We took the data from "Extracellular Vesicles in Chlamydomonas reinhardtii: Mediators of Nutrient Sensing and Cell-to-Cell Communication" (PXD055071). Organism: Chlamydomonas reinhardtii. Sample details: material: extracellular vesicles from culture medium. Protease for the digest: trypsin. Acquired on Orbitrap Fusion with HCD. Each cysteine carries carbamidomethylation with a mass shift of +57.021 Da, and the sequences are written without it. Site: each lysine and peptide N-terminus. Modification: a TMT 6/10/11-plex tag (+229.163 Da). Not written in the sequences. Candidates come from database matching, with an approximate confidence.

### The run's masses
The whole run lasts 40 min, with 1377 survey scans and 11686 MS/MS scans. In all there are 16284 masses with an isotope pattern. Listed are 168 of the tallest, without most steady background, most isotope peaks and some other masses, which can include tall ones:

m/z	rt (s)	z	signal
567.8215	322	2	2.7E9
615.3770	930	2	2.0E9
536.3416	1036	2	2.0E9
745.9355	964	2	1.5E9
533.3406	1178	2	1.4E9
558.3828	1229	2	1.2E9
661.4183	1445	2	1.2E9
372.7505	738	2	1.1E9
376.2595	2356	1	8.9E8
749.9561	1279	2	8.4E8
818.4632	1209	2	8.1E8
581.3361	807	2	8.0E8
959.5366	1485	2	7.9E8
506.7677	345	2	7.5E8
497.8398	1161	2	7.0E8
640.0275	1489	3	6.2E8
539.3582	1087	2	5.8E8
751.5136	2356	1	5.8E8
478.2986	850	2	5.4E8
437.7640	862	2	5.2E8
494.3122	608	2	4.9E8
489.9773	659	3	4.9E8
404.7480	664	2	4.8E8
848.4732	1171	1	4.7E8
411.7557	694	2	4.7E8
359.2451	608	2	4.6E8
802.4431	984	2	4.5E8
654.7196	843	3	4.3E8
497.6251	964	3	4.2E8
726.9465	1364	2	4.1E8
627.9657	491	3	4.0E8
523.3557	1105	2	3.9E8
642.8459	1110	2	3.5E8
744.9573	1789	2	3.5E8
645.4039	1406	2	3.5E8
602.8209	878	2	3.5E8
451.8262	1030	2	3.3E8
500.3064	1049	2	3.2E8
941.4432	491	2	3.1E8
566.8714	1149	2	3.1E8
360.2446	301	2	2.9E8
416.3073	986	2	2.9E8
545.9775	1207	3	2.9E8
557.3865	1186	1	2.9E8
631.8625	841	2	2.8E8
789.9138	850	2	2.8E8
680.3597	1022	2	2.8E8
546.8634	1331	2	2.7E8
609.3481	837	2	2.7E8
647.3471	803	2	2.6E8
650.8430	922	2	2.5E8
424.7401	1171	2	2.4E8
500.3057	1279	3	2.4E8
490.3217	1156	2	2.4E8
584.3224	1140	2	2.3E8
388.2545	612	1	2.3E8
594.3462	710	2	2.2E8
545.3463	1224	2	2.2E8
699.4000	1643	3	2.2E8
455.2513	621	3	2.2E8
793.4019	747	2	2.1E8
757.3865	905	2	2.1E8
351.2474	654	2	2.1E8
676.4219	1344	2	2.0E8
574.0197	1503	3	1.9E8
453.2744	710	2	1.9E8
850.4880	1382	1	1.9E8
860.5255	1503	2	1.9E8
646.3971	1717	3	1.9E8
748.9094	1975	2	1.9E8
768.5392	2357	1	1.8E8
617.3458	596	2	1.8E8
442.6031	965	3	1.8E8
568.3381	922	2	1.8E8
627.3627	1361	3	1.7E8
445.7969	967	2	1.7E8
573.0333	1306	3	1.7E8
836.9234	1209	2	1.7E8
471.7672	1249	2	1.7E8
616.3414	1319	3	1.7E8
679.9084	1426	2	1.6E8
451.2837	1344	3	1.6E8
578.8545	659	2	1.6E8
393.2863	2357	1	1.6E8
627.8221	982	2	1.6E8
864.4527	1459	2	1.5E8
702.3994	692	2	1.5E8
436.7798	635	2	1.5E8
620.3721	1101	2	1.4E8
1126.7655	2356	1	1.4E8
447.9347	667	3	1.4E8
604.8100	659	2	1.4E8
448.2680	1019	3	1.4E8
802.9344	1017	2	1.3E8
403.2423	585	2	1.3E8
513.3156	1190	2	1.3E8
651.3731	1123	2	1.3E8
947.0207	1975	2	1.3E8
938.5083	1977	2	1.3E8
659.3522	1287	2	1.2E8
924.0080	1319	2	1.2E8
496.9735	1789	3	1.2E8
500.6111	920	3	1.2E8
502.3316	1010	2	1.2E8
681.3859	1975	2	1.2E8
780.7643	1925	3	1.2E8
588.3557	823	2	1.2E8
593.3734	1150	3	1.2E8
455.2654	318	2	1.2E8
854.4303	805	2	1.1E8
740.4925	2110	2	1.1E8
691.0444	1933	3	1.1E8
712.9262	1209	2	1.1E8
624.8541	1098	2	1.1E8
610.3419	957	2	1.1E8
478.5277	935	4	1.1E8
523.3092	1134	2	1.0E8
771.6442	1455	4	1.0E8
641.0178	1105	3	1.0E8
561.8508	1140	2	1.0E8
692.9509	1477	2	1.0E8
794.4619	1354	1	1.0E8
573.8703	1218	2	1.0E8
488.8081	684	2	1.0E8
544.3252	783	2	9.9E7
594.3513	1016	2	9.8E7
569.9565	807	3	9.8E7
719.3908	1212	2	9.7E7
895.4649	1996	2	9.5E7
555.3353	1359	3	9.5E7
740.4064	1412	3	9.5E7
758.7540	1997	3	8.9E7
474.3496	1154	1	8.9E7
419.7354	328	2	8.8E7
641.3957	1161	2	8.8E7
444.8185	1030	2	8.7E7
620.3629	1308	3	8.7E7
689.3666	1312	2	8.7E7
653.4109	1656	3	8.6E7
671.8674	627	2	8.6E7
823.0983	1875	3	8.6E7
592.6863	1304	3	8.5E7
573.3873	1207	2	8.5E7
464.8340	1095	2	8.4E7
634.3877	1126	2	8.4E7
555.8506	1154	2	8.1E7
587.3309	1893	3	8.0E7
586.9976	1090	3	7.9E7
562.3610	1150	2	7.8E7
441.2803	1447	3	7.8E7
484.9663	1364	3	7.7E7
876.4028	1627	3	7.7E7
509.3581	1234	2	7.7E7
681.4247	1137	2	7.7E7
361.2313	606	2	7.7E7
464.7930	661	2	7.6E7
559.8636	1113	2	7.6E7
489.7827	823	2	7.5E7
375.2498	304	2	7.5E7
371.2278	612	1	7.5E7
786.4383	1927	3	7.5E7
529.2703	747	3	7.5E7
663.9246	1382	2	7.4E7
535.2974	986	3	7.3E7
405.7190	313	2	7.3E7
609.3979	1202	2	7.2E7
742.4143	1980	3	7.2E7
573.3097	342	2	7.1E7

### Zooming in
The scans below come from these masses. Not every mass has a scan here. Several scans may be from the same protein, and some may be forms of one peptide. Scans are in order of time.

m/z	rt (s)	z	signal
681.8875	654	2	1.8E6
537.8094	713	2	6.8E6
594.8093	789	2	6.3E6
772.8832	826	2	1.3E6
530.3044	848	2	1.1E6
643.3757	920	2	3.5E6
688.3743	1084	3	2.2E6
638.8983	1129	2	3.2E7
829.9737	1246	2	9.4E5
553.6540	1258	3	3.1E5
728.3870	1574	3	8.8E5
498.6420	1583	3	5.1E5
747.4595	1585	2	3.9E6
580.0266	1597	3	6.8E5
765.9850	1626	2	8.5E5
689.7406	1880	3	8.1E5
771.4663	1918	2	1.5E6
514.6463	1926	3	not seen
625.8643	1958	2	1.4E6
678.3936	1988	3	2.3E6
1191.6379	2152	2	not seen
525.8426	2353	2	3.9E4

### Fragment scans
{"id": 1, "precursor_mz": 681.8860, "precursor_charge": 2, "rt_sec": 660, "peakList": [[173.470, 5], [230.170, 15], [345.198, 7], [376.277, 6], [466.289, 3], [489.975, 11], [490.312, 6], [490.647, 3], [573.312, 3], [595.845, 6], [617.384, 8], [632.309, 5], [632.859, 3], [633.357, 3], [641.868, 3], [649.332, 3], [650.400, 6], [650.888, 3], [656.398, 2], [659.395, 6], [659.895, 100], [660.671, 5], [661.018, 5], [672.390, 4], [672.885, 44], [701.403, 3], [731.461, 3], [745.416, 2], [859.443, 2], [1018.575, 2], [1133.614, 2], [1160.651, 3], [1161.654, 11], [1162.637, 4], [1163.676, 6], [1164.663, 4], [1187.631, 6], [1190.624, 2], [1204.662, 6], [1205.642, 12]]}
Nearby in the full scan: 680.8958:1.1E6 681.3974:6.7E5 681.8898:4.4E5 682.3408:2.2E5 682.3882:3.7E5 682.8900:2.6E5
Possible sequences: {"DTADLNQK": "high, 95%"}
Peaks accounted for: 376.277 (y1), 731.461 (y4), 1018.575 (y7), 345.198 (b1), 632.309 (b4), 859.443 (b6), 672.885 (precursor-H2O^2+), 230.170 (tag ion)

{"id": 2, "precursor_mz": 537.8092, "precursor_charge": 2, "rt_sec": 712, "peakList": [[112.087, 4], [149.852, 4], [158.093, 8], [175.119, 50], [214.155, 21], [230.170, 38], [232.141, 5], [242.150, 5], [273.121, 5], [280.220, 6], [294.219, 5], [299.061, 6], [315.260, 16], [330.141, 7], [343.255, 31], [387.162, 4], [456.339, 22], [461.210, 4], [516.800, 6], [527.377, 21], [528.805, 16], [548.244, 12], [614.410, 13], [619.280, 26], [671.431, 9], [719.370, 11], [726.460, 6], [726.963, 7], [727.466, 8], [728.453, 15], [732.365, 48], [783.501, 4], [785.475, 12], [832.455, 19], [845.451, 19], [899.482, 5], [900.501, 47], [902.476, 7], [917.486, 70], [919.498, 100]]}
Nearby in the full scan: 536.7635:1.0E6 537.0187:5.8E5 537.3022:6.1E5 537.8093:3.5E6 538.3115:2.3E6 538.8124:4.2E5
Possible sequences: {"LLASGGGDR": "very high, 99%"}
Peaks accounted for: 175.119 (y1), 461.210 (y5), 548.244 (y6), 619.280 (y7), 732.365 (y8), 343.255 (b1), 456.339 (b2), 527.377 (b3), 614.410 (b4), 671.431 (b5), 728.453 (b6), 785.475 (b7), 900.501 (b8), 158.093 (y1-NH3), 273.121 (y2-NH3), 330.141 (y3-NH3), 387.162 (y4-NH3), 315.260 (a1), 528.805 (precursor-H2O^2+), 112.087 (immonium R-NH3), 230.170 (tag ion)

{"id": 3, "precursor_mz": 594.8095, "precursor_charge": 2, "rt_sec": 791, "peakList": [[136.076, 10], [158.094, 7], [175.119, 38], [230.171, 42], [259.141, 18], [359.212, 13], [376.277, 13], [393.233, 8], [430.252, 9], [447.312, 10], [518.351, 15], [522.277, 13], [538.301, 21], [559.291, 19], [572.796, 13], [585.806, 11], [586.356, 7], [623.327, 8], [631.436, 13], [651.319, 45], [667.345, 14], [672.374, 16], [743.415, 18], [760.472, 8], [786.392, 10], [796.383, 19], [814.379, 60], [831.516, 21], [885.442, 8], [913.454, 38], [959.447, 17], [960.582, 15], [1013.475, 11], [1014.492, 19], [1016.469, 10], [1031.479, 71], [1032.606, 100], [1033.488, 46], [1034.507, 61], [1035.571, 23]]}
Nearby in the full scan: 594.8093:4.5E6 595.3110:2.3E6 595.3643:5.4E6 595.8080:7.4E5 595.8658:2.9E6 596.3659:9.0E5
Possible sequences: {"YEEYVTR": "very high, 99%"}
Peaks accounted for: 175.119 (y1), 538.301 (y4), 667.345 (y5), 796.383 (y6), 393.233 (b1), 522.277 (b2), 651.319 (b3), 814.379 (b4), 913.454 (b5), 1014.492 (b6), 158.094 (y1-NH3), 259.141 (y2-NH3), 623.327 (a3), 786.392 (a4), 585.806 (precursor-H2O^2+), 136.076 (immonium Y), 230.171 (tag ion)

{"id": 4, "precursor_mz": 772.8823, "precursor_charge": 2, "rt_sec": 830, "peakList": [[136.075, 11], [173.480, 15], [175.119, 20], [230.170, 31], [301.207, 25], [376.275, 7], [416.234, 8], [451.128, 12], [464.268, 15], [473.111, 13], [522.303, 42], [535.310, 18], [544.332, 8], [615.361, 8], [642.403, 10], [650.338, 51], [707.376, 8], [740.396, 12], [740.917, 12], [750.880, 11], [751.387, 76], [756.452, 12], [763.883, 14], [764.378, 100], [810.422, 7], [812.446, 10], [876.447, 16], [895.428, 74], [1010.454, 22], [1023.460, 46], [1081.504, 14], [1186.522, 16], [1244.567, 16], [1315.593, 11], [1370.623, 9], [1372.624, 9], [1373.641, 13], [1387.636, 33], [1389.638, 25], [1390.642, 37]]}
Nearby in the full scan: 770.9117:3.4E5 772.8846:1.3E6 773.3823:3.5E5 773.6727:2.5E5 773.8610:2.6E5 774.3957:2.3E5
Possible sequences: {"AYAN[Deamidated]GSNDYLAR": "very high, 99%"}
Peaks accounted for: 175.119 (y1), 522.303 (y4), 751.387 (y6), 895.428 (y8), 1010.454 (y9), 1081.504 (y10), 1244.567 (y11), 301.207 (b1), 464.268 (b2), 535.310 (b3), 650.338 (b4), 1023.460 (b8), 1186.522 (b9), 1370.623 (b11), 763.883 (precursor-H2O^2+), 764.378 (precursor-NH3^2+), 136.075 (immonium Y), 230.170 (tag ion)

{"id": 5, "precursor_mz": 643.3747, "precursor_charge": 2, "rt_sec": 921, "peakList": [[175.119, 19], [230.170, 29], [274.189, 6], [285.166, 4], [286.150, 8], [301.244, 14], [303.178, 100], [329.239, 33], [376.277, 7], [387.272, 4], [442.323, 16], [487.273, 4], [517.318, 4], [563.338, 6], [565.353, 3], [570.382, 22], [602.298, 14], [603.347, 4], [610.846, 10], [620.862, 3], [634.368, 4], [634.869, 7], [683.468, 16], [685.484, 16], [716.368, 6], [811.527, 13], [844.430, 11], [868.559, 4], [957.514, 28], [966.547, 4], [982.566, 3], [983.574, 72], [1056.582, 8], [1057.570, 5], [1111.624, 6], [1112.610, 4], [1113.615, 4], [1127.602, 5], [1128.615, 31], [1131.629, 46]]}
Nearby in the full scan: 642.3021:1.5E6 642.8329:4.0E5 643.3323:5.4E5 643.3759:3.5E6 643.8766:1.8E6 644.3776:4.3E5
Possible sequences: {"VIQLQGDQR": "very high, 99%"}
Peaks accounted for: 175.119 (y1), 303.178 (y2), 716.368 (y6), 844.430 (y7), 957.514 (y8), 329.239 (b1), 442.323 (b2), 570.382 (b3), 683.468 (b4), 811.527 (b5), 983.574 (b7), 1111.624 (b8), 285.166 (y2-H2O), 286.150 (y2-NH3), 966.547 (b7-NH3), 301.244 (a1), 634.368 (precursor-H2O^2+), 634.869 (precursor-NH3^2+), 230.170 (tag ion)

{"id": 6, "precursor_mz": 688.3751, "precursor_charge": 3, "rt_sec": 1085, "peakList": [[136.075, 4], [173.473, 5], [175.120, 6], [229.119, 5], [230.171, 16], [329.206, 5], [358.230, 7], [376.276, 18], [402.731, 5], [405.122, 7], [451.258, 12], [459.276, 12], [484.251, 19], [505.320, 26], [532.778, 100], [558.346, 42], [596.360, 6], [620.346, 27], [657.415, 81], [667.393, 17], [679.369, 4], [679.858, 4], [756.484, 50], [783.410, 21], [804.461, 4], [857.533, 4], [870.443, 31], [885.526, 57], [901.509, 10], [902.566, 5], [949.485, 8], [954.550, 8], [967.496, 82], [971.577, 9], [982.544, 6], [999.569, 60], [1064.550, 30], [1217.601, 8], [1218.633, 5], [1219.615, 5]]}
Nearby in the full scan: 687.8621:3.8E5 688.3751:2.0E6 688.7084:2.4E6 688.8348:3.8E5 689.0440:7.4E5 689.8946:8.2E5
Possible sequences: {"QTVVVENPPSYDEK": "very high, 99%"}
Peaks accounted for: 376.276 (y1), 505.320 (y2), 620.346 (y3), 783.410 (y4), 870.443 (y5), 967.496 (y6), 484.251 (y6^2+), 1064.550 (y7), 532.778 (y7^2+), 358.230 (b1), 459.276 (b2), 558.346 (b3), 657.415 (b4), 756.484 (b5), 885.526 (b6), 999.569 (b7), 949.485 (y6-H2O), 982.544 (b7-NH3), 857.533 (a6), 971.577 (a7), 229.119 (int. VE), 136.075 (immonium Y), 230.171 (tag ion)

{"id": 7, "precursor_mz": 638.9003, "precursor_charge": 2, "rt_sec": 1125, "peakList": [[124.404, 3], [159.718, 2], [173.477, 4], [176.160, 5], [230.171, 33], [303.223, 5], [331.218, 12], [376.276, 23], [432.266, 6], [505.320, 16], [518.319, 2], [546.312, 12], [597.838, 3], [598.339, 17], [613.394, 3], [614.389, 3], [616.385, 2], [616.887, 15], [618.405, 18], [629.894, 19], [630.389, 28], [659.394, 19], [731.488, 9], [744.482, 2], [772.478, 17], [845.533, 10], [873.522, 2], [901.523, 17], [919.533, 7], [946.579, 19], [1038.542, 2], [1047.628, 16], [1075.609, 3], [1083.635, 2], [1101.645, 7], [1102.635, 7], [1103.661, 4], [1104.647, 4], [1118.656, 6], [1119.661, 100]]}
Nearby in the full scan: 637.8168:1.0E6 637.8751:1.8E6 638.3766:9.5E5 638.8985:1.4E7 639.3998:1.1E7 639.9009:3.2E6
Possible sequences: {"TTNLLEK": "very high, 99%"}
Peaks accounted for: 376.276 (y1), 505.320 (y2), 618.405 (y3), 731.488 (y4), 845.533 (y5), 946.579 (y6), 331.218 (b1), 432.266 (b2), 546.312 (b3), 659.394 (b4), 772.478 (b5), 901.523 (b6), 303.223 (a1), 518.319 (a3), 744.482 (a5), 873.522 (a6), 629.894 (precursor-H2O^2+), 630.389 (precursor-NH3^2+), 230.171 (tag ion)

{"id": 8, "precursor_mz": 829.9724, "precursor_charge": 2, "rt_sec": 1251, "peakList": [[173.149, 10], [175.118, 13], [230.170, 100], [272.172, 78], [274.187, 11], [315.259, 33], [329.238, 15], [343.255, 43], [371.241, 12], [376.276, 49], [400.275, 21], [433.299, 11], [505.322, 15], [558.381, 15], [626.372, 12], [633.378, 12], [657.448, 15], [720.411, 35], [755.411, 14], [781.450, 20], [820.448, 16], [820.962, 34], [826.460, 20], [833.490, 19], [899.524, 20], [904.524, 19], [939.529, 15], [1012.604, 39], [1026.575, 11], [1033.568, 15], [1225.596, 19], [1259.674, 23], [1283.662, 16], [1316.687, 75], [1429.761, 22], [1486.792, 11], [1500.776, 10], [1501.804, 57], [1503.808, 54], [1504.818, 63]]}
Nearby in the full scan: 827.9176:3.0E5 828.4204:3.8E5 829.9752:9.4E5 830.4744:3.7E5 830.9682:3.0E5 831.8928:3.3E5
Possible sequences: {"IGPEEALSQEK": "very high, 99%"}
Peaks accounted for: 376.276 (y1), 505.322 (y2), 633.378 (y3), 720.411 (y4), 833.490 (y5), 904.524 (y6), 1033.568 (y7), 1259.674 (y9), 1316.687 (y10), 343.255 (b1), 400.275 (b2), 626.372 (b4), 755.411 (b5), 826.460 (b6), 939.529 (b7), 1026.575 (b8), 1283.662 (b10), 315.259 (a1), 820.962 (precursor-H2O^2+), 230.170 (tag ion)

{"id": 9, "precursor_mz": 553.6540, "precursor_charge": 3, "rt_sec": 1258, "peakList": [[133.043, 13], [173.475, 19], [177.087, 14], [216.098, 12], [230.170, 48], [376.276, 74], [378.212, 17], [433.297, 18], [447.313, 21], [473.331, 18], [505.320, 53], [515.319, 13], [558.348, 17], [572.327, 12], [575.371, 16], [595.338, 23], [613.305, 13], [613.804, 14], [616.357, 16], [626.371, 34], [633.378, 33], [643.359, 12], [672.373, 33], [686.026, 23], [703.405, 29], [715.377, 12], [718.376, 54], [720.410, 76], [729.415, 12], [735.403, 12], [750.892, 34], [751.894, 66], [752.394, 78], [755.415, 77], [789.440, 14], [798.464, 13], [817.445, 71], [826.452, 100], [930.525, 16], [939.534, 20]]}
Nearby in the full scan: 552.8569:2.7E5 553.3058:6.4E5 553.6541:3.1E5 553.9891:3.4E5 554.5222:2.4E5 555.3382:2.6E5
Same neutral mass as scan 8, in a different charge state and at about the same time. The peaks in common include scan 8's b4, b5, b6, b7, y1, y2, y3 and y4.
Possible sequences: {"IGPEEALSQEK": "high, 90%"}
Peaks accounted for: 376.276 (y1), 505.320 (y2), 633.378 (y3), 720.410 (y4), 626.371 (b4), 755.415 (b5), 826.452 (b6), 939.534 (b7), 616.357 (y3-NH3), 230.170 (tag ion)

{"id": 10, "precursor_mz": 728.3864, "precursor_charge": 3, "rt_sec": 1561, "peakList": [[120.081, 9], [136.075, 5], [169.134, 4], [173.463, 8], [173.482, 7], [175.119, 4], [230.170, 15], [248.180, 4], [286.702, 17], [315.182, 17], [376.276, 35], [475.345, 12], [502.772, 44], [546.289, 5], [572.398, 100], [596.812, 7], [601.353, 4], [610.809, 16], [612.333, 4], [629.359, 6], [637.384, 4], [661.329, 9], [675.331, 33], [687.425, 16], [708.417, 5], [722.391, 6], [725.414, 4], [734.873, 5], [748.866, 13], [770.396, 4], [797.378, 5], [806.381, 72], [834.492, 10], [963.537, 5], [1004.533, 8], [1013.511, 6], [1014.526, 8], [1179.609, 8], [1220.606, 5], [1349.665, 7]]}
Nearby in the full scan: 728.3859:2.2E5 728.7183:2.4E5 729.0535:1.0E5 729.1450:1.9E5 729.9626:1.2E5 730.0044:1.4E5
Possible sequences: {"RQDLFDSEEFDPVK": "very high, 99%"}
Peaks accounted for: 376.276 (y1), 475.345 (y2), 572.398 (y3), 286.702 (y3^2+), 687.425 (y4), 834.492 (y5), 963.537 (y6), 1179.609 (y8), 629.359 (b3), 315.182 (b3^2+), 1004.533 (b6), 502.772 (b6^2+), 546.289 (b7^2+), 1220.606 (b8), 610.809 (b8^2+), 1349.665 (b9), 675.331 (b9^2+), 748.866 (b10^2+), 806.381 (b11^2+), 612.333 (b3-NH3), 725.414 (b4-NH3), 797.378 (b11-H2O^2+), 120.081 (immonium F), 230.170 (tag ion)

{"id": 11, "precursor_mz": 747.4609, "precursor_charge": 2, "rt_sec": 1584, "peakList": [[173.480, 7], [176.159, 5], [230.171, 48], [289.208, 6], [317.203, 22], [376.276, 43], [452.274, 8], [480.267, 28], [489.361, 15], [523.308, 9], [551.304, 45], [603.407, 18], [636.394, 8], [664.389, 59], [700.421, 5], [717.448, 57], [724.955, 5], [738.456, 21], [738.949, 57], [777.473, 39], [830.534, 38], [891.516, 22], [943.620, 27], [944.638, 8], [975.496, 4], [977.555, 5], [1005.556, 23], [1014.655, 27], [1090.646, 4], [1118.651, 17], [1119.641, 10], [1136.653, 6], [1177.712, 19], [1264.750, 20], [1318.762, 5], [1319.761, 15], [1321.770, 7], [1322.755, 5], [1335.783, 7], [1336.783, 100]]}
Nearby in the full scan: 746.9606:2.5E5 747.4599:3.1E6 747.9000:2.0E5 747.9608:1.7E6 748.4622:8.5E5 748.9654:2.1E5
Possible sequences: {"SYALINNLK": "very high, 99%"}
Peaks accounted for: 376.276 (y1), 489.361 (y2), 603.407 (y3), 717.448 (y4), 830.534 (y5), 943.620 (y6), 1014.655 (y7), 1177.712 (y8), 317.203 (b1), 480.267 (b2), 551.304 (b3), 664.389 (b4), 777.473 (b5), 891.516 (b6), 1005.556 (b7), 1118.651 (b8), 700.421 (y4-NH3), 289.208 (a1), 452.274 (a2), 523.308 (a3), 636.394 (a4), 1090.646 (a8), 738.456 (precursor-H2O^2+), 738.949 (precursor-NH3^2+), 230.171 (tag ion)

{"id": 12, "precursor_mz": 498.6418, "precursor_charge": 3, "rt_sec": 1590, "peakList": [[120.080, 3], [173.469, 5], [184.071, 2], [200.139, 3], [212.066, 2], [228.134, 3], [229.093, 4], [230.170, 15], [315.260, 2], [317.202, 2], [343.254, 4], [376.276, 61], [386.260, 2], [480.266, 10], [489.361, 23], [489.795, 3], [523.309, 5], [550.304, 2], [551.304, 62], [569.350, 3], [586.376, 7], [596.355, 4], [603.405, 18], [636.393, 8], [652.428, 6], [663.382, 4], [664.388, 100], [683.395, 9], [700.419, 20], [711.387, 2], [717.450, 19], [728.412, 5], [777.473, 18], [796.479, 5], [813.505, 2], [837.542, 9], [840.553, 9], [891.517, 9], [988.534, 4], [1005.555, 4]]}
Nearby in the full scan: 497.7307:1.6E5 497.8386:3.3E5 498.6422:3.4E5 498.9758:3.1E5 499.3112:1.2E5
The same neutral mass as scan 11, at another charge and at about the same time. The peaks in common include that scan's b4, b5, b6, b7, y1, y2, y3 and y4.
Possible sequences: {"SYALINNLK": "very high, 99%"}
Peaks accounted for: 376.276 (y1), 489.361 (y2), 603.405 (y3), 717.450 (y4), 317.202 (b1), 480.266 (b2), 551.304 (b3), 664.388 (b4), 777.473 (b5), 891.517 (b6), 1005.555 (b7), 586.376 (y3-NH3), 700.419 (y4-NH3), 813.505 (y5-NH3), 988.534 (b7-NH3), 523.309 (a3), 636.393 (a4), 200.139 (int. IN-CO), 228.134 (int. IN), 229.093 (int. NN), 230.170 (tag ion)

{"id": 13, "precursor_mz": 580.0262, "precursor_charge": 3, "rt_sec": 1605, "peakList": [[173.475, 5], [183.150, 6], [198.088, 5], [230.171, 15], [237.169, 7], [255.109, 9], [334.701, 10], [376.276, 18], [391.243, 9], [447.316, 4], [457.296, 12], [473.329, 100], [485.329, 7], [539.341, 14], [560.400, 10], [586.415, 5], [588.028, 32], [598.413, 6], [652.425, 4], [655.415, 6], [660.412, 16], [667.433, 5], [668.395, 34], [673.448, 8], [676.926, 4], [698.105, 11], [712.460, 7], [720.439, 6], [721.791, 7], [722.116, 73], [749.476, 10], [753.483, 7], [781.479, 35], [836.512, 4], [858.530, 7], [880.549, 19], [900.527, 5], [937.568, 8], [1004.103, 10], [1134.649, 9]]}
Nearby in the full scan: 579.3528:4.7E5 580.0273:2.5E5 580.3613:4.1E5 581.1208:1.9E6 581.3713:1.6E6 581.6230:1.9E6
Possible sequences: {"LNPNIVGQSIPK": "very high, 99%"}
Peaks accounted for: 376.276 (y1), 473.329 (y2), 237.169 (y2^2+), 586.415 (y3), 673.448 (y4), 858.530 (y6), 457.296 (b2), 668.395 (b4), 781.479 (b5), 880.549 (b6), 937.568 (b7), 1134.649 (b9-H2O), 753.483 (a5), 230.171 (tag ion)

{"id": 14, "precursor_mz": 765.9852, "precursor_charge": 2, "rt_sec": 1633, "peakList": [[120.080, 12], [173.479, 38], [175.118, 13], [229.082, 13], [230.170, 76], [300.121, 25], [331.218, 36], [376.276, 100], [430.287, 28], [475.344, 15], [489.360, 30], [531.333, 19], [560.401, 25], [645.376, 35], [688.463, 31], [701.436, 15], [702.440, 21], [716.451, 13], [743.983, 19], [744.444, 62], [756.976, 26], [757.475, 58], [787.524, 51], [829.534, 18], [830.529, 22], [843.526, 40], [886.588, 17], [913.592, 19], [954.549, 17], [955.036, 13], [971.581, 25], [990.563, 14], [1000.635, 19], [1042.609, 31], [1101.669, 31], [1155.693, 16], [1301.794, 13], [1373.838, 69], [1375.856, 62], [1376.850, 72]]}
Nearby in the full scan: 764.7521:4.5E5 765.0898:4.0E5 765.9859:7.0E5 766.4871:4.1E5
Possible sequences: {"TVTNVVQALK": "very high, 99%"}
Peaks accounted for: 376.276 (y1), 489.360 (y2), 560.401 (y3), 688.463 (y4), 787.524 (y5), 886.588 (y6), 1000.635 (y7), 1101.669 (y8), 331.218 (b1), 430.287 (b2), 531.333 (b3), 645.376 (b4), 744.444 (b5), 843.526 (b6), 971.581 (b7), 1042.609 (b8), 1155.693 (b9), 954.549 (b7-NH3), 716.451 (a5), 756.976 (precursor-H2O^2+), 757.475 (precursor-NH3^2+), 230.170 (tag ion)

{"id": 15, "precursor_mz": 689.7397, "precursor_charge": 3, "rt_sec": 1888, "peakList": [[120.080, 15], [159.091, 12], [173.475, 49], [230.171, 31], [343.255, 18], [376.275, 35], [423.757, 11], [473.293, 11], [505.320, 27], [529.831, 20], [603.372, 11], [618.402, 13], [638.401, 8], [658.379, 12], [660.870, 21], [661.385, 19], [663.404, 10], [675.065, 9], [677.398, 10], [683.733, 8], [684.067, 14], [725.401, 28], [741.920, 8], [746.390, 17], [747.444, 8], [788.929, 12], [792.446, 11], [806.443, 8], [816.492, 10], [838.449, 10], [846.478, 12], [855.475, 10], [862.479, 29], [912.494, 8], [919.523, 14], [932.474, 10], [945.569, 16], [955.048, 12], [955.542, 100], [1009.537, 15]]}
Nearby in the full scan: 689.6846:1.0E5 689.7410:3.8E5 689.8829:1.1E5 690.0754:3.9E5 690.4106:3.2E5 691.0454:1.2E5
Possible sequences: {"LLEEGFKEWTK": "high, 85%"}
Peaks accounted for: 376.275 (y1), 663.404 (y3), 792.446 (y4), 677.398 (y7^2+), 741.920 (y8^2+), 806.443 (y9^2+), 343.255 (b1), 846.478 (b10^2+), 683.733 (precursor-H2O^3+), 684.067 (precursor-NH3^3+), 120.080 (immonium F), 159.091 (immonium W), 230.171 (tag ion)

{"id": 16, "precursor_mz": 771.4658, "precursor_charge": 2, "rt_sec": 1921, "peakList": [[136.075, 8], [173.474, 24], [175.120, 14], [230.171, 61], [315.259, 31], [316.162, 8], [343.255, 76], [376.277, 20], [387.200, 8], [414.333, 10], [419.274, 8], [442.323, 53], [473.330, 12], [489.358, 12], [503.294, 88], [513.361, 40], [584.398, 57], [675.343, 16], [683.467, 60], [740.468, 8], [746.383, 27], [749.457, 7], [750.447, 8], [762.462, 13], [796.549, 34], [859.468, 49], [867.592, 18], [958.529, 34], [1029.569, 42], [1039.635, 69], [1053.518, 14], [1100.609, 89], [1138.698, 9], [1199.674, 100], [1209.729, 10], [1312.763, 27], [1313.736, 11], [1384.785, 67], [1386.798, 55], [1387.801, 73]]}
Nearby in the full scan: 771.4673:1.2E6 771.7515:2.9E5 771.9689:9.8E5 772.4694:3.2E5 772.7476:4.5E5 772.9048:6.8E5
Possible sequences: {"LVAAVLAGDVAGTR": "very high, 99%"}
Peaks accounted for: 175.120 (y1), 503.294 (y5), 675.343 (y7), 746.383 (y8), 859.468 (y9), 958.529 (y10), 1029.569 (y11), 1100.609 (y12), 1199.674 (y13), 343.255 (b1), 442.323 (b2), 513.361 (b3), 584.398 (b4), 683.467 (b5), 796.549 (b6), 867.592 (b7), 1039.635 (b9), 1138.698 (b10), 316.162 (y3-NH3), 387.200 (y4-NH3), 315.259 (a1), 414.333 (a2), 762.462 (precursor-H2O^2+), 230.171 (tag ion)

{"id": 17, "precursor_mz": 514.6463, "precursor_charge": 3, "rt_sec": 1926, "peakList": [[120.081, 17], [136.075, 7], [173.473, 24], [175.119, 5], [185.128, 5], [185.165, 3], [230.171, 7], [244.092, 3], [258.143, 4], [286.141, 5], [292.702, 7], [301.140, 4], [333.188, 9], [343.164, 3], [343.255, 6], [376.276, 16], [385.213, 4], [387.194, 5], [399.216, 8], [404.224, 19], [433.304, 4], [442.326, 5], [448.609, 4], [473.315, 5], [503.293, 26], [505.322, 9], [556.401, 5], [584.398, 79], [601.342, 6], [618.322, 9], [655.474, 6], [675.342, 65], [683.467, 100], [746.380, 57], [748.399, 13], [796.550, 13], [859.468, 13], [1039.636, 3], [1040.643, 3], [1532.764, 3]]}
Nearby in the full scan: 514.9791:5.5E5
The same neutral mass as scan 16, in a different charge state and at about the same time. Recurring here: scan 16's b5, b6, b9, y1, y5, y7, y8 and y9.
Possible sequences: {"LVAAVLAGDVAGTR": "very high, 99%"}
Peaks accounted for: 175.119 (y1), 333.188 (y3), 404.224 (y4), 503.293 (y5), 618.322 (y6), 675.342 (y7), 746.380 (y8), 859.468 (y9), 343.255 (b1), 442.326 (b2), 584.398 (b4), 683.467 (b5), 796.550 (b6), 1039.636 (b9), 556.401 (a4), 655.474 (a5), 185.128 (int. LA), 244.092 (int. AGD), 286.141 (int. DVA), 343.164 (int. AGDV), 230.171 (tag ion), 1040.643 (b9 13C)

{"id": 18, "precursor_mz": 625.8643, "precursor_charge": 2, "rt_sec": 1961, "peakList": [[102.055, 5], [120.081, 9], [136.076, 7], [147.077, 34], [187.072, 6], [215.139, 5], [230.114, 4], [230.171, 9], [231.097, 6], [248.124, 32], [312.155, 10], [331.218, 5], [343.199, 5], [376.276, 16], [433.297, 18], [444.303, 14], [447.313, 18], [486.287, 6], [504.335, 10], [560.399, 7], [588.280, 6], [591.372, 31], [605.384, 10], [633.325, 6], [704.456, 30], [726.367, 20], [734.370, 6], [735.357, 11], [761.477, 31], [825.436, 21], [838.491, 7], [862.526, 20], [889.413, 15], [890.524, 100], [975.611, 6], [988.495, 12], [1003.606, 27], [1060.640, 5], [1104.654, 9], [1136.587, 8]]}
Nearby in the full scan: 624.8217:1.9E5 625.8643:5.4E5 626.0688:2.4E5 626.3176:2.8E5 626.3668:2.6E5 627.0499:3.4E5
Possible sequences: {"TIFLGELTQ": "very high, 98%"}
Peaks accounted for: 147.077 (y1), 248.124 (y2), 331.218 (b1), 444.303 (b2), 591.372 (b3), 704.456 (b4), 761.477 (b5), 890.524 (b6), 1003.606 (b7), 1104.654 (b8), 230.114 (y2-H2O), 231.097 (y2-NH3), 343.199 (y3-H2O), 862.526 (a6), 975.611 (a7), 187.072 (int. GE), 215.139 (int. LT), 102.055 (immonium E), 120.081 (immonium F), 230.171 (tag ion)

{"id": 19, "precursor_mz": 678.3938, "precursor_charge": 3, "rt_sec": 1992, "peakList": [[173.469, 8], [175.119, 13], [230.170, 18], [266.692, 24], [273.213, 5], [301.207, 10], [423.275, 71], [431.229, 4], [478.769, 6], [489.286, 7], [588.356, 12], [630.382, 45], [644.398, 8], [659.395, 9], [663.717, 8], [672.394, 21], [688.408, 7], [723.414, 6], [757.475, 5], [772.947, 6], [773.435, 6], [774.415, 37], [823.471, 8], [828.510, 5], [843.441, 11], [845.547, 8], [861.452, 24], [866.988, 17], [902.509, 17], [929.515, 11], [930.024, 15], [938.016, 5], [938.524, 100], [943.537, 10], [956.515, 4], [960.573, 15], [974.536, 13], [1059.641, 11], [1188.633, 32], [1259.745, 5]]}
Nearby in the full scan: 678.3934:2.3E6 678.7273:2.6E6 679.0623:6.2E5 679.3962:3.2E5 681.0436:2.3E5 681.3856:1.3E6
Possible sequences: {"ASTVADSIVDALEKR": "very high, 99%"}
Peaks accounted for: 175.119 (y1), 266.692 (y2^2+), 845.547 (y5), 423.275 (y5^2+), 960.573 (y6), 1059.641 (y7), 1259.745 (y9), 630.382 (y9^2+), 723.414 (y11^2+), 772.947 (y12^2+), 823.471 (y13^2+), 866.988 (y14^2+), 301.207 (b1), 489.286 (b3), 588.356 (b4), 659.395 (b5), 774.415 (b6), 861.452 (b7), 974.536 (b8), 1188.633 (b10), 930.024 (b14^2+), 644.398 (y3-NH3), 757.475 (y4-NH3), 828.510 (y5-NH3), 943.537 (y6-NH3), 843.441 (b7-H2O), 273.213 (a1), 672.394 (precursor-H2O^3+), 230.170 (tag ion)

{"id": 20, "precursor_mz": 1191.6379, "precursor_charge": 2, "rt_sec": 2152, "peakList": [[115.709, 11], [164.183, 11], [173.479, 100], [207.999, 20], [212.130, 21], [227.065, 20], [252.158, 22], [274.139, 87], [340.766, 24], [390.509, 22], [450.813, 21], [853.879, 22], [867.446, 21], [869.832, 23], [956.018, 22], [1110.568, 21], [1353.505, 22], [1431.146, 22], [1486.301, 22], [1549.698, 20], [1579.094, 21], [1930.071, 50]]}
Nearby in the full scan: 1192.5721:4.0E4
Possible sequences: no confident match

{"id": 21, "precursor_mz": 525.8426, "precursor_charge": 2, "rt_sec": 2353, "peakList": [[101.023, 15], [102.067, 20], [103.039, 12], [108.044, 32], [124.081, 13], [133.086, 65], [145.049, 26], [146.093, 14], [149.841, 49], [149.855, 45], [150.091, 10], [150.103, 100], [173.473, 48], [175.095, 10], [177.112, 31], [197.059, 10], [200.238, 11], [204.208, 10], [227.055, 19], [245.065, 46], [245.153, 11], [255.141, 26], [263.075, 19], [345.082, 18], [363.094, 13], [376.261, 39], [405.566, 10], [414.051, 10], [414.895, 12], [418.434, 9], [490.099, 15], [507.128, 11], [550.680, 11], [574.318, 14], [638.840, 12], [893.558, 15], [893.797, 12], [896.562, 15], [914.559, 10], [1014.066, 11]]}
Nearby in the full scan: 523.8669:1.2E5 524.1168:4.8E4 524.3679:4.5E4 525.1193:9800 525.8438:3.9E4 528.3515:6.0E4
Possible sequences: unassigned

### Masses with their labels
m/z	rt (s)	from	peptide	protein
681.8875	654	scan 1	DTADLNQK	Chromatin-remodelling complex ATPase ISWI2 (Q4JLR9)
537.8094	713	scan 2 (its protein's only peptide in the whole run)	LLASGGGDR	Uncharacterized protein (A0A2K3DI66) (rests on one peptide)
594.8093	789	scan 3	YEEYVTR	Uncharacterized protein (A8J538)
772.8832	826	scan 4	AYAN[Deamidated]GSNDYLAR	adhE
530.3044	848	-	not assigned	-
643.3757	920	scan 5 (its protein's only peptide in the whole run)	VIQLQGDQR	Uncharacterized protein (A8IP53) (rests on one peptide)
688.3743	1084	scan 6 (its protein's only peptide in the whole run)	QTVVVENPPSYDEK	Zinc finger LSD1-type domain-containing protein (A8J6A2) (rests on one peptide)
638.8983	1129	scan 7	TTNLLEK	rps3
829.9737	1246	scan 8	IGPEEALSQEK	adhE
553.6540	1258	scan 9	IGPEEALSQEK	adhE
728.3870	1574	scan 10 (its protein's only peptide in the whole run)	RQDLFDSEEFDPVK	Uncharacterized protein (A0A2K3DMM6) (rests on one peptide)
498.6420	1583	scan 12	SYALINNLK	rps3
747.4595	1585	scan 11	SYALINNLK	rps3
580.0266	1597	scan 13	LNPNIVGQSIPK	adhE
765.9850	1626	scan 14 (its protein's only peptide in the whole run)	TVTNVVQALK	Uncharacterized protein (A0A2K3E4N7) (rests on one peptide)
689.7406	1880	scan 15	LLEEGFKEWTK	Chromatin-remodelling complex ATPase ISWI2 (Q4JLR9)
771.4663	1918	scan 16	LVAAVLAGDVAGTR	Uncharacterized protein (A8J538)
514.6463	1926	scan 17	LVAAVLAGDVAGTR	Uncharacterized protein (A8J538)
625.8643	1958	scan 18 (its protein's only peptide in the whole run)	TIFLGELTQ	Uncharacterized protein (A0A2K3DMA3) (rests on one peptide)
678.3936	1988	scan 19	ASTVADSIVDALEKR	rps3
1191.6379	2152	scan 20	not assigned	-
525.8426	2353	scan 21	not assigned	-

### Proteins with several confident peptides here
- Scans 1 and 15: 2 peptides of Chromatin-remodelling complex ATPase ISWI2 (CHLRE_12g508150v5, Q4JLR9). These scans cover residues 679-686 and 841-851 of its 1086 residues.
- Scans 3, 16 and 17: 2 peptides of Uncharacterized protein (CHLRE_09g417200v5, A8J538). These scans cover residues 55-61 and 268-281 of its 420 residues.
- Scans 4, 8, 9 and 13: 3 peptides of alcohol dehydrogenase (adhE, Q1RS84). These scans cover residues 369-380, 403-413 and 763-774 of its 954 residues.
- Scans 7, 11, 12 and 19: 3 peptides of Small ribosomal subunit protein uS3c (rps3, Q08365). These scans cover residues 334-342 and 605-626 of its 712 residues.